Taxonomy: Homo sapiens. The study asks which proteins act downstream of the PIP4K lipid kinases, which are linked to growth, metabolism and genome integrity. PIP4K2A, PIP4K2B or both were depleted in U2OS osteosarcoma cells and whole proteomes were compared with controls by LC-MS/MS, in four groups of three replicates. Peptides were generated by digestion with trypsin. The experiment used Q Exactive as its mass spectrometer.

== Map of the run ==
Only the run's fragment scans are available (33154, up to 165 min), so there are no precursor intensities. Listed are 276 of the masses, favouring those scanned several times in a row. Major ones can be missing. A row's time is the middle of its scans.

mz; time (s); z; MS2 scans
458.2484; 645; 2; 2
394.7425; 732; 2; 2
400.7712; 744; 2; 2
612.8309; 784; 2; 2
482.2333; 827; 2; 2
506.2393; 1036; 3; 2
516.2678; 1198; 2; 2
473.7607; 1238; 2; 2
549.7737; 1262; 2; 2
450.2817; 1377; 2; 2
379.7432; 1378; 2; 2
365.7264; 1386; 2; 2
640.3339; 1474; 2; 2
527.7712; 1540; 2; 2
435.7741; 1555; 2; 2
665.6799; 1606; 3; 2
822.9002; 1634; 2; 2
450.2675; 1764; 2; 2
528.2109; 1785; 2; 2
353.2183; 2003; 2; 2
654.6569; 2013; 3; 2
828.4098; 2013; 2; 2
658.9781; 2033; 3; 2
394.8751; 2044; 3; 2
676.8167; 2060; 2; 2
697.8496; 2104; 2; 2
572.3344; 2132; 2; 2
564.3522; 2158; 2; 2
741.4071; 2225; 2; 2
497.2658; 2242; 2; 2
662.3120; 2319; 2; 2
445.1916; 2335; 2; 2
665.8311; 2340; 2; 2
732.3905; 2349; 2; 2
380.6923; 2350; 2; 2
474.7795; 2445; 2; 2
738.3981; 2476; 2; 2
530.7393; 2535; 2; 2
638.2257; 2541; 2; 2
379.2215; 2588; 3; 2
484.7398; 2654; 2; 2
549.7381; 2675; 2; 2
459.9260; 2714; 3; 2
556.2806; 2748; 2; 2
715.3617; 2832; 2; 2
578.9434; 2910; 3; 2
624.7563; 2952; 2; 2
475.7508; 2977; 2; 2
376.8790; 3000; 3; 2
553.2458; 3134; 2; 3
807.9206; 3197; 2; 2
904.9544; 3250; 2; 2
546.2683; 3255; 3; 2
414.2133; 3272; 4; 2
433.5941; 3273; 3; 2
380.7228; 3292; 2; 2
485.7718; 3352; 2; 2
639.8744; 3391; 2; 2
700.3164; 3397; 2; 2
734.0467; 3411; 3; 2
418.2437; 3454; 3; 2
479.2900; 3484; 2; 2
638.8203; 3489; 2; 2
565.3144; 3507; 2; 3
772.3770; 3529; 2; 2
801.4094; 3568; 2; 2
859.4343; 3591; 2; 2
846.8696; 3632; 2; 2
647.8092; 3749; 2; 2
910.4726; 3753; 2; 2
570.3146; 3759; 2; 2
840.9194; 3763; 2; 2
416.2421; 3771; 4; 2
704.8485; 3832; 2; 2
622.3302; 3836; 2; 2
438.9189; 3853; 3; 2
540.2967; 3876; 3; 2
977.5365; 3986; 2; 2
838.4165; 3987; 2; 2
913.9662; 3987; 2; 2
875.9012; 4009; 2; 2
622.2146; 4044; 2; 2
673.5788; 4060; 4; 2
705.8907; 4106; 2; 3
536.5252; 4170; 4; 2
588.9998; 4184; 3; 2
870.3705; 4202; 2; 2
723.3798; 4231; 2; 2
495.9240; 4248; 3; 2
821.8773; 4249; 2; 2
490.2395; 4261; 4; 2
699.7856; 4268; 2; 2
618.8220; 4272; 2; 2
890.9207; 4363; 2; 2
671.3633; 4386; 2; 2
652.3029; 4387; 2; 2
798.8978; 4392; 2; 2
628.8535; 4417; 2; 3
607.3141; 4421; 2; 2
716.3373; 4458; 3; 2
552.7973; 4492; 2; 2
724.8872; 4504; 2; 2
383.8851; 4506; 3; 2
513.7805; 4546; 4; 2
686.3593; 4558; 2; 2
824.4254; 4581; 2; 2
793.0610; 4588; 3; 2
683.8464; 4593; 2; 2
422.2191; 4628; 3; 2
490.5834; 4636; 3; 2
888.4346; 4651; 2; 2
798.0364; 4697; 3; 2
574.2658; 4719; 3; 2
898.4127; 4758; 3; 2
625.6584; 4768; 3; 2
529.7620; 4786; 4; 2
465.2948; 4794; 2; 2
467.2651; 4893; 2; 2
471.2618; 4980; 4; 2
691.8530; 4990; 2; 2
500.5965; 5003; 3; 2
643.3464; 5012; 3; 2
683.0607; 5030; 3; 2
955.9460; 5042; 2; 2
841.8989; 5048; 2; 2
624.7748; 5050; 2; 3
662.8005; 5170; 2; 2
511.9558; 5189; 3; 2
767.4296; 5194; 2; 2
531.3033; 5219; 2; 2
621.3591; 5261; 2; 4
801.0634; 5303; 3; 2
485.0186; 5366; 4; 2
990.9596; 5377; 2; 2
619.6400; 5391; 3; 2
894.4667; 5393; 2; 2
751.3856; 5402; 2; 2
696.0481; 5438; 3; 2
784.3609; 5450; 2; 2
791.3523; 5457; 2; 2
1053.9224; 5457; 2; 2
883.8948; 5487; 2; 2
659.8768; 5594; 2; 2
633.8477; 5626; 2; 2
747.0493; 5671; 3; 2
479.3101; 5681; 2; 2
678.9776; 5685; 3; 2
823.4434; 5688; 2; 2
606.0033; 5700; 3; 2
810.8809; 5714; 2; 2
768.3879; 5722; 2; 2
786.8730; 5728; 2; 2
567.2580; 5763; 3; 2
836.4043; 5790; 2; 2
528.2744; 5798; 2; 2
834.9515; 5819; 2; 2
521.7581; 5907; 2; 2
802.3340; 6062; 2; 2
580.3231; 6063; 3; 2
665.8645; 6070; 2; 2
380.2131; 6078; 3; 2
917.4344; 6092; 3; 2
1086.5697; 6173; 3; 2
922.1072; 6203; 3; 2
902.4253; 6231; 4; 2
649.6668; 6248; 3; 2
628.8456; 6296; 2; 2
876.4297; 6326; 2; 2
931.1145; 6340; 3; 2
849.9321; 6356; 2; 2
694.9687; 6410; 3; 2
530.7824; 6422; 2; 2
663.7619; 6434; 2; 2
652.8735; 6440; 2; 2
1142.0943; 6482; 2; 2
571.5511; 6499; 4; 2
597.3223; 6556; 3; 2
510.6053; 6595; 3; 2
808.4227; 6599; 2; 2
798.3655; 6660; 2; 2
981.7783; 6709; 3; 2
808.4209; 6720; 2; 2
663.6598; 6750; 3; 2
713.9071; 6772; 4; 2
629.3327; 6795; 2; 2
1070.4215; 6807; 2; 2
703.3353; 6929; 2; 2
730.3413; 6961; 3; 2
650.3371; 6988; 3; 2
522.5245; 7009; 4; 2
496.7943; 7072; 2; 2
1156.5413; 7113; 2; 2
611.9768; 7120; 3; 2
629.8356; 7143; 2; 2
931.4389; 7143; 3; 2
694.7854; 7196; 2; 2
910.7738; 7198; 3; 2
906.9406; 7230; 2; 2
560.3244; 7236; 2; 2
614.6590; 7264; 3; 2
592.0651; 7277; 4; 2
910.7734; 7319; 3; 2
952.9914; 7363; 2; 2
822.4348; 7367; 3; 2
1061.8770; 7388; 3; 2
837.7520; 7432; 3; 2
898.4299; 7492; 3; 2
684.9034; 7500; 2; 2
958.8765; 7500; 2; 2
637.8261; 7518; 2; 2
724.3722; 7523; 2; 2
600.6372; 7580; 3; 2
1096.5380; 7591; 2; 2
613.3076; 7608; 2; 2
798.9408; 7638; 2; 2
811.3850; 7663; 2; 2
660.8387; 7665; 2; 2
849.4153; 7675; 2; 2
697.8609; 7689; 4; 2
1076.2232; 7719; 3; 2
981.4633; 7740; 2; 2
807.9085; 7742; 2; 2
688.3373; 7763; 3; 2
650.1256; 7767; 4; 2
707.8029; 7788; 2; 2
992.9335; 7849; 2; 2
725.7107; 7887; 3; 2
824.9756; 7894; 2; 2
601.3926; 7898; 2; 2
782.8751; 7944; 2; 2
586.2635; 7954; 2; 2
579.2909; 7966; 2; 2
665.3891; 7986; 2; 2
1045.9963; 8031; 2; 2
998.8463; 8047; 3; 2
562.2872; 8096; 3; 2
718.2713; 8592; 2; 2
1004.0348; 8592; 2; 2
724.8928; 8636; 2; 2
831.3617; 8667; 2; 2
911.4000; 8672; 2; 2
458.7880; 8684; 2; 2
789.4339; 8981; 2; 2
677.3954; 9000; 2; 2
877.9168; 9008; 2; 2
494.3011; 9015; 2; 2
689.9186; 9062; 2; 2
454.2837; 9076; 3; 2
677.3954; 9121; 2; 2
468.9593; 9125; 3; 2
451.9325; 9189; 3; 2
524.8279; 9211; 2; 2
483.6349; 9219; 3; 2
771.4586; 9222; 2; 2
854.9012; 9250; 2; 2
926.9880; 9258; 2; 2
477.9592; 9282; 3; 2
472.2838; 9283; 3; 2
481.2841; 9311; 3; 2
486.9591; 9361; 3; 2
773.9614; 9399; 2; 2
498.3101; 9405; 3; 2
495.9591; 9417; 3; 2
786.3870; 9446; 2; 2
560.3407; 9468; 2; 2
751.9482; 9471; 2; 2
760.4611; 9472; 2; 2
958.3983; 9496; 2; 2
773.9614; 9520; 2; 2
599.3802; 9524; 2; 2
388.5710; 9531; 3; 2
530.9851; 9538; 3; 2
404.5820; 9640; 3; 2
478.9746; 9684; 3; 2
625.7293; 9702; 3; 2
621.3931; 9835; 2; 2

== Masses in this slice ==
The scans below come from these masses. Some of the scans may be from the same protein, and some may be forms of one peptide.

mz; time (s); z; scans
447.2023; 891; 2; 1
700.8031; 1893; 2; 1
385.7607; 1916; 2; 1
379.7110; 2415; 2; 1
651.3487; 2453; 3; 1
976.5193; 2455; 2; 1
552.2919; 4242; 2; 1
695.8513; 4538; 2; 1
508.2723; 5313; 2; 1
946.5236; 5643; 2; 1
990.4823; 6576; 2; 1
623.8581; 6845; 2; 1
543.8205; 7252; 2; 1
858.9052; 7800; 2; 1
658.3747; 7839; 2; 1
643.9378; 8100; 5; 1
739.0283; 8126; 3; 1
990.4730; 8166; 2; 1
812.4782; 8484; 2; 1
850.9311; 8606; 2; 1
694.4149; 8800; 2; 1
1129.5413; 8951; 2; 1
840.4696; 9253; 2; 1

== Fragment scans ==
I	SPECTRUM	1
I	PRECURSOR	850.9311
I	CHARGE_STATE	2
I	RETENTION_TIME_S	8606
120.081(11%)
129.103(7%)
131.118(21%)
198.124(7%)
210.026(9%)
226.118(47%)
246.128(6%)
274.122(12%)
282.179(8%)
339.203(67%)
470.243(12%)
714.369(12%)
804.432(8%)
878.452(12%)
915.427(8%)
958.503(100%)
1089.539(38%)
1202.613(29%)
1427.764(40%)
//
Marked peaks:
ion	m/z
internal PQ-28	198.124
internal PQ	226.118
a(2)	246.128
b(2)	274.122
internal PQL	339.203
internal PQLM	470.243
y(12)^2+	714.369
y(8)	958.503
y(9)	1089.539
y(10)	1202.613
Candidate peptides:
#1 LC[Carbamidomethyl]PQLMPMLEEALR, fairly confident, 90%

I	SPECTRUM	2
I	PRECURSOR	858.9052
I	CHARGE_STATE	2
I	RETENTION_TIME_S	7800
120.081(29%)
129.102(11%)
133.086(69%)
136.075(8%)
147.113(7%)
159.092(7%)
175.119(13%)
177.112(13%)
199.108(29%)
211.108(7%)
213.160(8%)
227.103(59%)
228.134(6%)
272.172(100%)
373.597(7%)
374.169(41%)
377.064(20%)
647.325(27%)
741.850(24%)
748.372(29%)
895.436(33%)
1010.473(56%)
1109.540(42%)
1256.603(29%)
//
Marked peaks:
ion	m/z
imm F	120.081
y(1)	175.119
internal PE-28	199.108
internal PE	227.103
internal PEF	374.169
y(5)	647.325
y(12)^2+	741.850
y(6)	748.372
y(7)	895.436
y(8)	1010.473
y(9)	1109.540
y(10)	1256.603
Candidate peptides:
#1 FSPEFVDFTAQC[Carbamidomethyl]LR, confident, 99%

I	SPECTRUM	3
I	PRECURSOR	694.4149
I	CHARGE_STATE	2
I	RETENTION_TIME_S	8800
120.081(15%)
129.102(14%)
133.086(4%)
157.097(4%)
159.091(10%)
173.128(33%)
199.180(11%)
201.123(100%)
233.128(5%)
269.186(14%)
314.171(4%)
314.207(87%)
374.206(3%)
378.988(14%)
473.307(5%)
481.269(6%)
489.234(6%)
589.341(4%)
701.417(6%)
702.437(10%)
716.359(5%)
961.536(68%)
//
Marked peaks:
ion	m/z
y(1)-18	129.102
a(2)	173.128
b(2)	201.123
b(3)	314.207
internal IPY	374.206
y(4)	473.307
y(8)^2+	481.269
internal PYLD	489.234
y(6)	701.417
internal PYLDNL	716.359
y(8)	961.536
Candidate peptides:
#1 SLLIPYLDNLVK, fairly confident, 90%

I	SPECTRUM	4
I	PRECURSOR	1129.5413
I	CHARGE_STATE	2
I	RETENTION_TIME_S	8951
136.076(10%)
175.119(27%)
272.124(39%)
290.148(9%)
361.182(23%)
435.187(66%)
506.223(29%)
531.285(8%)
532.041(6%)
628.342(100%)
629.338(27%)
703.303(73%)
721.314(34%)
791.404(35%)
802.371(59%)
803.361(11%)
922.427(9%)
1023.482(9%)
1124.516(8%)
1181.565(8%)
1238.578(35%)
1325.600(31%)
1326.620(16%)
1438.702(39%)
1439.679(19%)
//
Marked peaks:
ion	m/z
imm Y	136.076
y(1)	175.119
b(2)	272.124
y(2)	290.148
y(3)	361.182
b(3)	435.187
b(4)	506.223
y(5)	531.285
y(6)	628.342
b(6)-18	703.303
b(6)	721.314
y(7)	791.404
b(7)-18	802.371
b(7)-17	803.361
y(9)	1023.482
y(11)	1181.565
y(12)	1238.578
y(13)	1325.600
y(14)	1438.702
Candidate peptides:
#1 [Carbamyl]-DLYANTVLSGGTTMYPGIADR, fairly confident, 90%

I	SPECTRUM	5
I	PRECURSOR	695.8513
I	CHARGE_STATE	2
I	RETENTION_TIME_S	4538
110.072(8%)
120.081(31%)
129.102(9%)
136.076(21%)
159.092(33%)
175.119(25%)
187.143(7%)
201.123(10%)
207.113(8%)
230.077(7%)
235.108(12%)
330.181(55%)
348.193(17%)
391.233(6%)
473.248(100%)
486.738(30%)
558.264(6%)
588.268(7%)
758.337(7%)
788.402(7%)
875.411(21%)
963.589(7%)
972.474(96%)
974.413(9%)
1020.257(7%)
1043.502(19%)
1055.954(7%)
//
Marked peaks:
ion	m/z
imm F	120.081
y(1)	175.119
internal SI	201.123
a(2)	207.113
b(2)	235.108
b(3)-18	330.181
b(3)	348.193
y(4)	473.248
y(9)^2+	486.738
y(5)	588.268
y(7)	788.402
y(8)	875.411
y(9)	972.474
y(10)	1043.502
Candidate peptides:
#1 FSIAPSSLDPSNR, confident, 99%

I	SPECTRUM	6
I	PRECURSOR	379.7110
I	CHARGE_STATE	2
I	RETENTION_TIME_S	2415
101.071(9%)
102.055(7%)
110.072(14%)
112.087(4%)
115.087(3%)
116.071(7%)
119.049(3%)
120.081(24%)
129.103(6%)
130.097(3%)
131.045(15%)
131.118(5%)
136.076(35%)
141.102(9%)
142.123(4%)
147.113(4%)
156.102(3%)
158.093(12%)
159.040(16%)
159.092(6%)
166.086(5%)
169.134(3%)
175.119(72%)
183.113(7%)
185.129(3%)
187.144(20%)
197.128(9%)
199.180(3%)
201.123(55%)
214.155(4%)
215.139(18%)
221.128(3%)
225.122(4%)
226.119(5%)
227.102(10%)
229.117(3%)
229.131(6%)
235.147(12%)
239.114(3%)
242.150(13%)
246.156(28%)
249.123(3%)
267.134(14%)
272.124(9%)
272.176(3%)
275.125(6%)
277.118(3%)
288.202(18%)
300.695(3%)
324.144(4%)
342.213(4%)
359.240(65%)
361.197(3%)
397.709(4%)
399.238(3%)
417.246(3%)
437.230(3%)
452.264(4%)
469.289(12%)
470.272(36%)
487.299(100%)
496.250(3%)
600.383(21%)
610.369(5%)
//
Marked peaks:
ion	m/z
imm R-17	112.087
a(1)	131.045
y(1)-17	158.093
b(1)	159.040
y(1)	175.119
internal AI	185.129
y(2)-17	229.131
internal IGA	242.150
y(2)	246.156
b(2)	272.124
y(6)^2+	300.695
y(3)-17	342.213
y(3)	359.240
y(5)-17	470.272
y(5)	487.299
y(6)	600.383
Candidate peptides:
#1 [Carbamyl]-DIGAIAR, tentative, 45%
#2 [Carbamyl]-DLGALAR, tentative, 45%
Leucine and isoleucine cannot be told apart here.

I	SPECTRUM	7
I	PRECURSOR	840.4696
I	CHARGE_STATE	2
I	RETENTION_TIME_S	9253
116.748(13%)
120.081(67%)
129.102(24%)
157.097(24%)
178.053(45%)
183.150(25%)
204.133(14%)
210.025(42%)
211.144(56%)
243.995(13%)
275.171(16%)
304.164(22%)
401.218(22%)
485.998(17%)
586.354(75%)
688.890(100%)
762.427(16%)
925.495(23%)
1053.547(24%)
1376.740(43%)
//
Marked peaks:
ion	m/z
imm F	120.081
a(1)	129.102
b(1)	157.097
internal PL-28	183.150
y(2)	204.133
internal PL	211.144
y(3)	275.171
b(2)	304.164
b(3)	401.218
y(6)	586.354
y(13)^2+	688.890
y(14)^2+	762.427
y(9)	925.495
y(10)	1053.547
Candidate peptides:
#1 [Carbamyl]-LFPLIQAMHPTLAGK, fairly confident, 85%
#2 anything else, doubtful, 15%

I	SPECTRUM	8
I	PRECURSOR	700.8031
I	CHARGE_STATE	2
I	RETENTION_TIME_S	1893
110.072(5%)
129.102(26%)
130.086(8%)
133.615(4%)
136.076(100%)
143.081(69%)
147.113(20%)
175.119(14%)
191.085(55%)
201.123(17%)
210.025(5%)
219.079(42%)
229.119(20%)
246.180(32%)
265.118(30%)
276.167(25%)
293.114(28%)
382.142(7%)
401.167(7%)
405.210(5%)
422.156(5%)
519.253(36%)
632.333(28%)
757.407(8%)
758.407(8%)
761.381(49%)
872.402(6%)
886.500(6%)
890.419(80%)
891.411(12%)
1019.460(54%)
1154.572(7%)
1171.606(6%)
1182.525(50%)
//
Marked peaks:
ion	m/z
imm Y	136.076
y(1)	175.119
a(2)	191.085
b(2)	219.079
internal YE-28	265.118
y(2)	276.167
internal YE	293.114
b(3)	382.142
y(3)	405.210
internal YEE	422.156
y(4)	519.253
y(5)	632.333
y(6)	761.381
y(7)-18	872.402
y(7)	890.419
y(8)	1019.460
y(9)	1182.525
Candidate peptides:
#1 SMYEEEINETR, confident, 99%

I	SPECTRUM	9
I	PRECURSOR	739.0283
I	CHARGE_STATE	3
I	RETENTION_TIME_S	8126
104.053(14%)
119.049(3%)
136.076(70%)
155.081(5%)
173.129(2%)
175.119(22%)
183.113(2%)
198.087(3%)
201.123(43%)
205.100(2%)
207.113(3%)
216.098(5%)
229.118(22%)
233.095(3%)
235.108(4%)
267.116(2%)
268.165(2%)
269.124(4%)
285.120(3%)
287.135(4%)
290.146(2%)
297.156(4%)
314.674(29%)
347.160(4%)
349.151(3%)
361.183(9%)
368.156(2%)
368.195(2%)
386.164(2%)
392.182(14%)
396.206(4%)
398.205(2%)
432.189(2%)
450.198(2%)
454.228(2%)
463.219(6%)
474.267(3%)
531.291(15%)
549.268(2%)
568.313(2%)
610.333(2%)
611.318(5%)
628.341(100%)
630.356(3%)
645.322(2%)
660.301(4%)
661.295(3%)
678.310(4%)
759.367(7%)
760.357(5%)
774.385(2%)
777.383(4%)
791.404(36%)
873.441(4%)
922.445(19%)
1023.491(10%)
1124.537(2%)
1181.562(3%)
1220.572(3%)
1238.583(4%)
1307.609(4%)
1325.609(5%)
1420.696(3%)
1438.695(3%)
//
Compared with scan 4, the neutral mass is about 43.00 Da lighter. The peaks in common include that scan's y(5), y(6), y(7), y(9), y(11), y(12), y(13) and y(14). Moved by the same mass: scan 4's b(2) to 229.118, b(3) to 392.182, b(4) to 463.219, b(6) to 678.310.
Marked peaks:
ion	m/z
imm M	104.053
imm Y	136.076
internal PG	155.081
y(1)	175.119
internal NT-18	198.087
a(2)	201.123
internal TM-28	205.100
internal YA-28	207.113
internal NT	216.098
b(2)	229.118
internal TM	233.095
internal YA	235.108
internal PGI	268.165
internal ANT-18	269.124
internal ANT	287.135
y(2)	290.146
y(6)^2+	314.674
internal YAN	349.151
y(3)	361.183
b(3)	392.182
y(7)^2+	396.206
internal YANT	450.198
internal PGIAD	454.228
b(4)	463.219
y(4)	474.267
y(5)	531.291
y(6)-18	610.333
y(6)-17	611.318
y(6)	628.341
b(6)-18	660.301
b(6)	678.310
b(7)-18	759.367
b(7)-17	760.357
y(7)-17	774.385
b(7)	777.383
y(7)	791.404
b(8)-17	873.441
y(8)	922.445
y(9)	1023.491
y(10)	1124.537
y(11)	1181.562
y(12)-18	1220.572
y(12)	1238.583
y(13)-18	1307.609
y(13)	1325.609
y(14)-18	1420.696
y(14)	1438.695
Candidate peptides:
#1 DLYANTVLSGGTTMYPGIADR, confident, 99%

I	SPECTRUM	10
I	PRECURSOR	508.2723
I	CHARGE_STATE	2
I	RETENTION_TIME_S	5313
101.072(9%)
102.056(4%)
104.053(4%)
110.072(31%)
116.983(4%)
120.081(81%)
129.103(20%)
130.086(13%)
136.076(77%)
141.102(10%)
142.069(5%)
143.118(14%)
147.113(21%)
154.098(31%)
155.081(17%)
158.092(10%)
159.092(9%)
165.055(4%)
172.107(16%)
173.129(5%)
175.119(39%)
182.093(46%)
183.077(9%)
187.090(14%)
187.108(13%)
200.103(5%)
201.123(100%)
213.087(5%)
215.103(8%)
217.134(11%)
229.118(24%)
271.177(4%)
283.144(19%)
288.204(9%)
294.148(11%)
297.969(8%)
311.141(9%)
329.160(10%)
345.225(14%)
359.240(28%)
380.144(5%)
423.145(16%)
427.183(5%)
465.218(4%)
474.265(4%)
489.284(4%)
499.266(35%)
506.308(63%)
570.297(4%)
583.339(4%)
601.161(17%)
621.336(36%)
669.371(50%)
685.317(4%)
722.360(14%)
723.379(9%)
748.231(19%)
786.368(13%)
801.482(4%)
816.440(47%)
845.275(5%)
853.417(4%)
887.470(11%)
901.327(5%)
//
Marked peaks:
ion	m/z
a(1)	101.072
imm F	120.081
imm Y	136.076
y(1)-17	158.092
a(2)	172.107
y(1)	175.119
b(2)-18	182.093
b(2)-17	183.077
b(2)	200.103
y(2)-17	271.177
internal FY-28	283.144
y(2)	288.204
internal FY	311.141
b(3)-18	329.160
y(3)	359.240
y(4)-17	489.284
precursor-18^2+	499.266
y(4)	506.308
y(5)	669.371
y(6)	816.440
y(7)	887.470
Candidate peptides:
#1 QAFYFALR, confident, 99%

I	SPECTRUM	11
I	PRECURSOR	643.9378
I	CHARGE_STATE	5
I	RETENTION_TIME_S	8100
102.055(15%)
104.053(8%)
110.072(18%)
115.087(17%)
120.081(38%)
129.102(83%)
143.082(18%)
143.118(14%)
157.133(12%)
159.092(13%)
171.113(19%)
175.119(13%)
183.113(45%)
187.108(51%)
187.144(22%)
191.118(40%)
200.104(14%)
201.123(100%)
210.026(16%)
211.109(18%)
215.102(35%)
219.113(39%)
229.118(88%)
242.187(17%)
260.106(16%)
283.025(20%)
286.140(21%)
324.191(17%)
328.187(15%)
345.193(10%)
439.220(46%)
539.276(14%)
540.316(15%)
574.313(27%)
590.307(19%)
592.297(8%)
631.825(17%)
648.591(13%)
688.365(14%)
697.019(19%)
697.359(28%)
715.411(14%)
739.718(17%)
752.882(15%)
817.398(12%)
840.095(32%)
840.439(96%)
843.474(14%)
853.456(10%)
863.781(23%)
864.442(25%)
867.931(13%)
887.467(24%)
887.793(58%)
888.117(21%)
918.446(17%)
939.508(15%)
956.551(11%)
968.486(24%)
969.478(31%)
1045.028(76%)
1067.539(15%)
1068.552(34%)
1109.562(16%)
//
Marked peaks:
ion	m/z
a(1)	102.055
imm M	104.053
imm H	110.072
internal AA-28	115.087
internal AA	143.082
internal VA-28	143.118
internal VA	171.113
y(1)	175.119
internal DV-28	187.108
internal AAG	200.104
a(2)	201.123
b(2)-18	211.109
internal DV	215.102
b(2)	229.118
internal IK	242.187
internal AGM	260.106
internal DVA	286.140
b(3)-18	324.191
internal VLD	328.187
b(4)-18	439.220
y(10)^2+	574.313
y(5)	590.307
y(11)^2+	631.825
y(12)^2+	688.365
y(19)^3+	697.019
y(19)^3+ isotope	697.359
y(20)^3+	739.718
y(13)^2+	752.882
y(14)^2+	817.398
y(23)^3+	840.095
y(7)	840.439
y(24)^3+	863.781
y(15)^2+	867.931
y(25)^3+	887.467
y(16)^2+	918.446
y(8)	939.508
y(19)^2+	1045.028
Candidate peptides:
#1 EVLDVAAGMIKPGVTTEEIDHAVHLAC[Carbamidomethyl]IAR, confident, 99%

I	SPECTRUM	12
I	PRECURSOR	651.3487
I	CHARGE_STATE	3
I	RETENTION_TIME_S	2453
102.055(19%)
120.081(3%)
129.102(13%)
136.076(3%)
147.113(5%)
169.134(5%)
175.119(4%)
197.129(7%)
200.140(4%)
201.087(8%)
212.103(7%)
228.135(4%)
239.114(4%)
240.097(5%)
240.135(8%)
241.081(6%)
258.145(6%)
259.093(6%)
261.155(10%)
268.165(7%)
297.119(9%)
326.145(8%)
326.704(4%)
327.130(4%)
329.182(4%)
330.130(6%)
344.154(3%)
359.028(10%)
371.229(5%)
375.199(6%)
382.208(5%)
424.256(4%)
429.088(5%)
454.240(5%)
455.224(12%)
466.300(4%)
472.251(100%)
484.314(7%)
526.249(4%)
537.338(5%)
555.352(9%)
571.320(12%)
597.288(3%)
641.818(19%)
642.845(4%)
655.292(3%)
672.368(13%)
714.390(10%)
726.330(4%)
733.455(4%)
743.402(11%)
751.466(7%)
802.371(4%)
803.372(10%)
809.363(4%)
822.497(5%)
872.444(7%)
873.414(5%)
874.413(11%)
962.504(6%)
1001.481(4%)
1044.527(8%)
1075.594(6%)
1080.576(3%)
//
Marked peaks:
ion	m/z
a(1)	102.055
y(1)-18	129.102
y(1)	147.113
internal PV-28	169.134
internal PV	197.129
internal AE	201.087
internal PN	212.103
b(2)-18	240.135
internal EE-18	241.081
b(2)	258.145
internal EE	259.093
y(2)	261.155
internal APV	268.165
internal PNN	326.145
b(6)^2+	326.704
internal AEE	330.130
b(3)	371.229
y(3)	375.199
y(4)-18	454.240
y(4)-17	455.224
b(4)-18	466.300
y(4)	472.251
b(4)	484.314
internal PVAEE	526.249
b(5)-18	537.338
b(5)	555.352
y(5)	571.320
y(12)-18^2+	641.818
internal PVAEEE	655.292
y(6)	672.368
b(7)-18	733.455
y(7)	743.402
b(7)	751.466
y(8)	872.444
y(9)	1001.481
Candidate peptides:
#1 EKLIAPVAEEEATVPNNK, confident, 99%

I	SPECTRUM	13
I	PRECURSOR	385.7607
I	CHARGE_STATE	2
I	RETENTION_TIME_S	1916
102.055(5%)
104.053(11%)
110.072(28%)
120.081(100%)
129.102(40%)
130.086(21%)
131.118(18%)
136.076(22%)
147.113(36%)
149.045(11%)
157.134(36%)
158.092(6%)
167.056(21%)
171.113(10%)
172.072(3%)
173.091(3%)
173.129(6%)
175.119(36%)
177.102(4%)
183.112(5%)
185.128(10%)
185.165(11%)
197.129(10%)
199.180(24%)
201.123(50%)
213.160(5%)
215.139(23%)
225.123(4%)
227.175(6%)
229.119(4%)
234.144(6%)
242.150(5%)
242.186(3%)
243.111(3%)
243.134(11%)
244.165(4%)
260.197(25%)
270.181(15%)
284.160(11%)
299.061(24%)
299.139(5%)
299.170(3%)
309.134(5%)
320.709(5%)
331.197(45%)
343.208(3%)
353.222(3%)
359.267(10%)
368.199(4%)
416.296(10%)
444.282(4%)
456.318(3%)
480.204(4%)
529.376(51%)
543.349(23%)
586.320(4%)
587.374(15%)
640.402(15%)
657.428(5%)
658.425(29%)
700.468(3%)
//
Marked peaks:
ion	m/z
y(1)-18	129.102
y(1)-17	130.086
y(1)	147.113
b(2)-17	225.123
b(2)	242.150
y(2)-18	242.186
y(2)	260.197
b(3)	299.170
y(6)-17^2+	320.709
y(3)	359.267
y(5)	529.376
y(6)-17	640.402
y(6)	657.428
Candidate peptides:
#1 LQGLVLK, confident, 99%

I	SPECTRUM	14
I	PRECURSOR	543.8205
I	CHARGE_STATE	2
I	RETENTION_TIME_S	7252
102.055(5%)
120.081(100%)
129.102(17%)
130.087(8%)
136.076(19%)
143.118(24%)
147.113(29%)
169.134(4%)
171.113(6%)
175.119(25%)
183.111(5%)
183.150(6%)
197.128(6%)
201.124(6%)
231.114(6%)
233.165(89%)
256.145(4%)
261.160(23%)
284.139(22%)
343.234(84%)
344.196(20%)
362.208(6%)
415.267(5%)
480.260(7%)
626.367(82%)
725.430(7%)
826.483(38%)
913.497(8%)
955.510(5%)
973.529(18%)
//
Marked peaks:
ion	m/z
imm F	120.081
y(1)-18	129.102
y(1)-17	130.087
y(1)	147.113
internal VP-28	169.134
internal TV-18	183.111
internal VP	197.128
internal TV	201.124
a(2)	233.165
internal PW-28	256.145
b(2)	261.160
internal PW	284.139
y(3)	343.234
b(3)-18	344.196
b(3)	362.208
internal VPWP	480.260
y(5)	626.367
y(6)	725.430
y(7)	826.483
Candidate peptides:
#1 LFTVPWPVK, confident, 99%

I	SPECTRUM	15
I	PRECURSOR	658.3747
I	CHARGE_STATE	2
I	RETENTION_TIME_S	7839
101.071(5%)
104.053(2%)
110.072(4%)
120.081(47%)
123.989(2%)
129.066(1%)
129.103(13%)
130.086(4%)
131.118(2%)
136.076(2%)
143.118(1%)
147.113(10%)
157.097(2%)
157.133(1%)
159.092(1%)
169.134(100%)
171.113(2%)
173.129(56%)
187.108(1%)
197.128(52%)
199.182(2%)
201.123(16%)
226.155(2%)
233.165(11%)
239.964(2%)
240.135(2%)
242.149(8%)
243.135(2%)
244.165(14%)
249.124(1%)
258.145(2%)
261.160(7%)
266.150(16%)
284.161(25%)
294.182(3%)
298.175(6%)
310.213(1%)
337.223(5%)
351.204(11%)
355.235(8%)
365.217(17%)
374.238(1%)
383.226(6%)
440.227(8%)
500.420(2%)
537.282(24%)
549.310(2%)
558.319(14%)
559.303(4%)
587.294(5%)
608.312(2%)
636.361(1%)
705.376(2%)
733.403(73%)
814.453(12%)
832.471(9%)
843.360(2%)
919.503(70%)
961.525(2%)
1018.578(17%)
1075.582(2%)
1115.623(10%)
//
Marked peaks:
ion	m/z
imm F	120.081
y(1)-18	129.103
y(1)-17	130.086
y(1)	147.113
imm W	159.092
internal PV-28	169.134
a(2)	173.129
internal VS	187.108
internal PV	197.128
b(2)	201.123
internal PVS-18	266.150
internal PVS	284.161
y(2)	294.182
b(3)	298.175
internal LPV	310.213
y(3)	351.204
internal PVSV	383.226
internal PVWG	440.227
y(4)	537.282
y(10)-18^2+	549.310
y(10)^2+	558.319
internal PVWGF	587.294
y(6)	733.403
y(7)	832.471
y(8)	919.503
y(9)	1018.578
y(10)	1115.623
Candidate peptides:
#1 SLPVSVPVWGFK, confident, 99%

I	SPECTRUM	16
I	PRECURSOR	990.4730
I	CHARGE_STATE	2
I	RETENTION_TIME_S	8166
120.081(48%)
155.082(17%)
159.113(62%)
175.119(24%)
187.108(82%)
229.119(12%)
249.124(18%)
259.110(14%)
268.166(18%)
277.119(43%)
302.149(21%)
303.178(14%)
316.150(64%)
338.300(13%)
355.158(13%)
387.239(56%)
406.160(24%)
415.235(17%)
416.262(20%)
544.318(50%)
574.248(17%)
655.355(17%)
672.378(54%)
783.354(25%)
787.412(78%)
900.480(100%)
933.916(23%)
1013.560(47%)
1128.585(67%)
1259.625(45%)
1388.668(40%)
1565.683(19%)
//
Marked peaks:
ion	m/z
imm F	120.081
a(2)	159.113
y(1)	175.119
b(2)	187.108
internal VE	229.119
internal EF-28	249.124
internal EF	277.119
y(2)	303.178
b(3)	316.150
internal EFE	406.160
y(3)	416.262
y(5)	544.318
b(5)-18	574.248
y(6)-17	655.355
y(6)	672.378
y(7)	787.412
y(8)	900.480
y(9)	1013.560
y(10)	1128.585
y(11)	1259.625
y(12)	1388.668
Candidate peptides:
#1 SVEFEEMDILDQGALQR, confident, 99%

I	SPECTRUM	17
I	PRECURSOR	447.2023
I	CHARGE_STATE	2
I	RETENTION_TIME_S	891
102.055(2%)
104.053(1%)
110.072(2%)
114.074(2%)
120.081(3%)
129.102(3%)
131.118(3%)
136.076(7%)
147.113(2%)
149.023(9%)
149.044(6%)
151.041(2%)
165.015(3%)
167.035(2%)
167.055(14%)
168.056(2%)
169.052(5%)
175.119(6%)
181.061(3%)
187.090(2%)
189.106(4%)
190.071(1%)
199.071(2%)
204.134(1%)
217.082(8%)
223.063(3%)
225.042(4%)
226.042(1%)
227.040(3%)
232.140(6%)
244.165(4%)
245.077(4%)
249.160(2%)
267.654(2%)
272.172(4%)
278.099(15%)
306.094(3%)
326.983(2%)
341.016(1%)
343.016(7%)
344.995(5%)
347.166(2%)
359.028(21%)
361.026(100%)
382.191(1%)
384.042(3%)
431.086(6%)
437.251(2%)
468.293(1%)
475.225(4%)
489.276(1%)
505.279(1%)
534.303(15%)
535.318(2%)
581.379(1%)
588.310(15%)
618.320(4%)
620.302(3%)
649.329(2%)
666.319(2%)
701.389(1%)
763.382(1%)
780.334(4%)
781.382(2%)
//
Marked peaks:
ion	m/z
imm E	102.055
imm Y	136.076
y(1)	175.119
a(2)	217.082
b(2)	245.077
y(4)^2+	267.654
y(3)	437.251
y(4)	534.303
y(5)	649.329
Candidate peptides:
#1 DEDPYVR, fairly confident, 90%

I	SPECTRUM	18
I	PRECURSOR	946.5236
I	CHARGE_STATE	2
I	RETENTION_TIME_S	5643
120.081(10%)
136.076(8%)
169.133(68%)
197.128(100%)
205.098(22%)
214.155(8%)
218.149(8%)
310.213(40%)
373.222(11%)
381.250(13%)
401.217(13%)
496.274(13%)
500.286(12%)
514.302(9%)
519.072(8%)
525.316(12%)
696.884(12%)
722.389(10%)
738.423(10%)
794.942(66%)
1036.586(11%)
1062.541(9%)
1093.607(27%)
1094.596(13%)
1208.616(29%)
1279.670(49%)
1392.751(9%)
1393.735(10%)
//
Marked peaks:
ion	m/z
imm F	120.081
internal VP-28	169.133
internal VP	197.128
b(2)	205.098
y(2)	218.149
internal PVI	310.213
a(4)	373.222
internal PVIA	381.250
b(4)	401.217
internal PVIAD	496.274
b(5)	500.286
y(5)	525.316
y(14)^2+	696.884
y(7)	738.423
y(16)^2+	794.942
y(10)	1036.586
y(11)	1093.607
y(13)	1279.670
y(14)	1392.751
Candidate peptides:
#1 FGVPVIADGGIQNVGHIAK, confident, 99%

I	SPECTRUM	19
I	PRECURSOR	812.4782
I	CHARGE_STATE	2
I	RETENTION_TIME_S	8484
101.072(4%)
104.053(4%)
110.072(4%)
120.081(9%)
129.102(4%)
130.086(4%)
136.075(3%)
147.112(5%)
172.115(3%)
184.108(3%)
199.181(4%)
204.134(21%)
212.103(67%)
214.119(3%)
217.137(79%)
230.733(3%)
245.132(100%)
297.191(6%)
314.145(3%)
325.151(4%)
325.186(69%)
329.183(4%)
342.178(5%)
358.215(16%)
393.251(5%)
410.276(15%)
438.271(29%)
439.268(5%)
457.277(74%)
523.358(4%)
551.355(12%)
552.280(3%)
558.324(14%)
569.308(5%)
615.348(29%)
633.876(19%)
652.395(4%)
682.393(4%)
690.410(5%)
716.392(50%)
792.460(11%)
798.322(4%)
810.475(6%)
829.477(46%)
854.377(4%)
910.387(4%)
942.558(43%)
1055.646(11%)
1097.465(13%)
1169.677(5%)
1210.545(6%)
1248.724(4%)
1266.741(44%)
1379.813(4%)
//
Marked peaks:
ion	m/z
imm M	104.053
y(1)-18	129.102
y(1)-17	130.086
y(1)	147.112
internal PN-28	184.108
y(2)	204.134
internal PN	212.103
internal GVG	214.119
a(2)	217.137
b(2)	245.132
internal LPN	325.186
b(3)	358.215
internal LLPN	438.271
y(5)	457.277
internal PNILL	551.355
b(5)-17	552.280
y(6)	558.324
b(5)	569.308
y(7)	615.348
y(13)^2+	633.876
b(6)	682.393
y(14)^2+	690.410
y(8)	716.392
y(9)	829.477
y(10)	942.558
y(11)	1055.646
y(12)	1169.677
y(13)-18	1248.724
y(13)	1266.741
y(14)	1379.813
Candidate peptides:
#1 MLLPNILLTGTPGVGK, confident, 99%

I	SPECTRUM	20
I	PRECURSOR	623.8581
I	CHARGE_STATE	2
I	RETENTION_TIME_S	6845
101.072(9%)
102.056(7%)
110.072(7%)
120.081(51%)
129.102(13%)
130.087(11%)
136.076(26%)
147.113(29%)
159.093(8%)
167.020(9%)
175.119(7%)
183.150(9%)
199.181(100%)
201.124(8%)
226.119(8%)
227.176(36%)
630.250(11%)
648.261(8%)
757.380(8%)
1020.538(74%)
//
Marked peaks: -
Candidate peptides: none found

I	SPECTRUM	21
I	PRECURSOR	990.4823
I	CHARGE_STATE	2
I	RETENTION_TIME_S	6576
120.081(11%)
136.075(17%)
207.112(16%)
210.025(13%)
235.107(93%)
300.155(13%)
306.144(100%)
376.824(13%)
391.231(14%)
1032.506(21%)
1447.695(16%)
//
Marked peaks:
ion	m/z
imm Y	136.075
a(2)	207.112
b(2)	235.107
internal AID	300.155
b(3)	306.144
y(9)	1032.506
Candidate peptides:
#1 YAAIDPSMVSAEELEVQK, tentative, 60%
#2 anything else, tentative, 40%

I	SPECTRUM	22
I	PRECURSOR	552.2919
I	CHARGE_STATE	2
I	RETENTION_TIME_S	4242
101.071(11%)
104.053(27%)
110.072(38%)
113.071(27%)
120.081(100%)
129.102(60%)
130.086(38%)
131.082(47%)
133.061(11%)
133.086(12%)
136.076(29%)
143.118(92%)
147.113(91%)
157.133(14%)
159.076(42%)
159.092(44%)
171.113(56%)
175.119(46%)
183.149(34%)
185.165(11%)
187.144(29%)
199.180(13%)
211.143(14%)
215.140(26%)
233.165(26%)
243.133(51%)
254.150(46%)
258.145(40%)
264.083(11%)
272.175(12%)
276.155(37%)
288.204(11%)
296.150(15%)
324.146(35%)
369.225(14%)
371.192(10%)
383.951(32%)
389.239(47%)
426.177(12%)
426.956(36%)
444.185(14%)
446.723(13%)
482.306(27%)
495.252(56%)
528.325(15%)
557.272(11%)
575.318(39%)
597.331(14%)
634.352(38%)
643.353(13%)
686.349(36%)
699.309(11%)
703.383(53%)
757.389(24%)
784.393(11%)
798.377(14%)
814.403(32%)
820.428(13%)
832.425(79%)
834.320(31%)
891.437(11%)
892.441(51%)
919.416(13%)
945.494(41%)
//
Marked peaks:
ion	m/z
imm Q	101.071
y(1)-18	129.102
y(1)-17	130.086
a(2)	131.082
y(1)	147.113
b(2)	159.076
imm W	159.092
b(3)-18	254.150
y(2)-18	258.145
y(2)	276.155
internal LEQ	371.192
y(3)	389.239
internal EQW-18	426.177
internal EQW	444.185
internal LEQW	557.272
y(4)	575.318
y(5)-17	686.349
y(5)	703.383
y(6)-18	814.403
y(6)	832.425
Candidate peptides:
#1 GTLEQWIEK, confident, 99%

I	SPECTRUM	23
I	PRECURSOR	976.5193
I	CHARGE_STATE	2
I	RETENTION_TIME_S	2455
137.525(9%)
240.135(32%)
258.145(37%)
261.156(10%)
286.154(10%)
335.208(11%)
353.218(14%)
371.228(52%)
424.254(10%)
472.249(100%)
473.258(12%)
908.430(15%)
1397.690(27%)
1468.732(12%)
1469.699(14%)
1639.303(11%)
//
Same neutral mass as scan 12, at another charge and at about the same time. The peaks in common include scan 12's b(2), b(3), y(2) and y(4).
Marked peaks:
ion	m/z
b(2)-18	240.135
b(2)	258.145
y(2)	261.156
b(3)-18	353.218
b(3)	371.228
y(4)	472.249
y(13)	1397.690
y(14)	1468.732
Candidate peptides:
#1 EKLIAPVAEEEATVPNNK, fairly confident, 90%

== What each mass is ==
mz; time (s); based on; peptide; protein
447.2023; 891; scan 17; DEDPYVR; AP2B1 (or a close relative)
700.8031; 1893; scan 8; SMYEEEINETR; LMNB1
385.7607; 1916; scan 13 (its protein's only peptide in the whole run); LQGLVLK; NEK9 (rests on one peptide)
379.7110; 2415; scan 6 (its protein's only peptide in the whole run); [Carbamyl]-DIGAIAR (I or L uncertain); CXCR3 (or a close relative) (rests on one peptide)
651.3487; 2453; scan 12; EKLIAPVAEEEATVPNNK; LDHB
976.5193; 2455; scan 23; EKLIAPVAEEEATVPNNK; LDHB
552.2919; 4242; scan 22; GTLEQWIEK; EIF2AK2
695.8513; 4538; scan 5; FSIAPSSLDPSNR; PLK1
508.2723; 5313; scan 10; QAFYFALR; SMC4
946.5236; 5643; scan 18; FGVPVIADGGIQNVGHIAK; IMPDH2
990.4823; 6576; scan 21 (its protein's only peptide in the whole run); YAAIDPSMVSAEELEVQK (uncertain); SPG21, if the peptide is right (rests on one peptide)
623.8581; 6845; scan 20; no label; -
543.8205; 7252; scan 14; LFTVPWPVK; FTO
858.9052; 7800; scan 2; FSPEFVDFTAQC[Carbamidomethyl]LR; MAP2K3
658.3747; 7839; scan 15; SLPVSVPVWGFK; AKT1S1
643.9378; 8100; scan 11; EVLDVAAGMIKPGVTTEEIDHAVHLAC[Carbamidomethyl]IAR; METAP1
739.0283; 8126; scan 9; DLYANTVLSGGTTMYPGIADR; ACTG1 (or a close relative)
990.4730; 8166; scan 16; SVEFEEMDILDQGALQR; GALE
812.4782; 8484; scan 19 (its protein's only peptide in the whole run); MLLPNILLTGTPGVGK; AK6 (rests on one peptide)
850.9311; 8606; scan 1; LC[Carbamidomethyl]PQLMPMLEEALR; IPO4
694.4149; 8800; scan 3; SLLIPYLDNLVK; IPO5
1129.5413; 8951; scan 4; [Carbamyl]-DLYANTVLSGGTTMYPGIADR; ACTG1 (or a close relative)
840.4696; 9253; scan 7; [Carbamyl]-LFPLIQAMHPTLAGK; PABPC1 (or a close relative)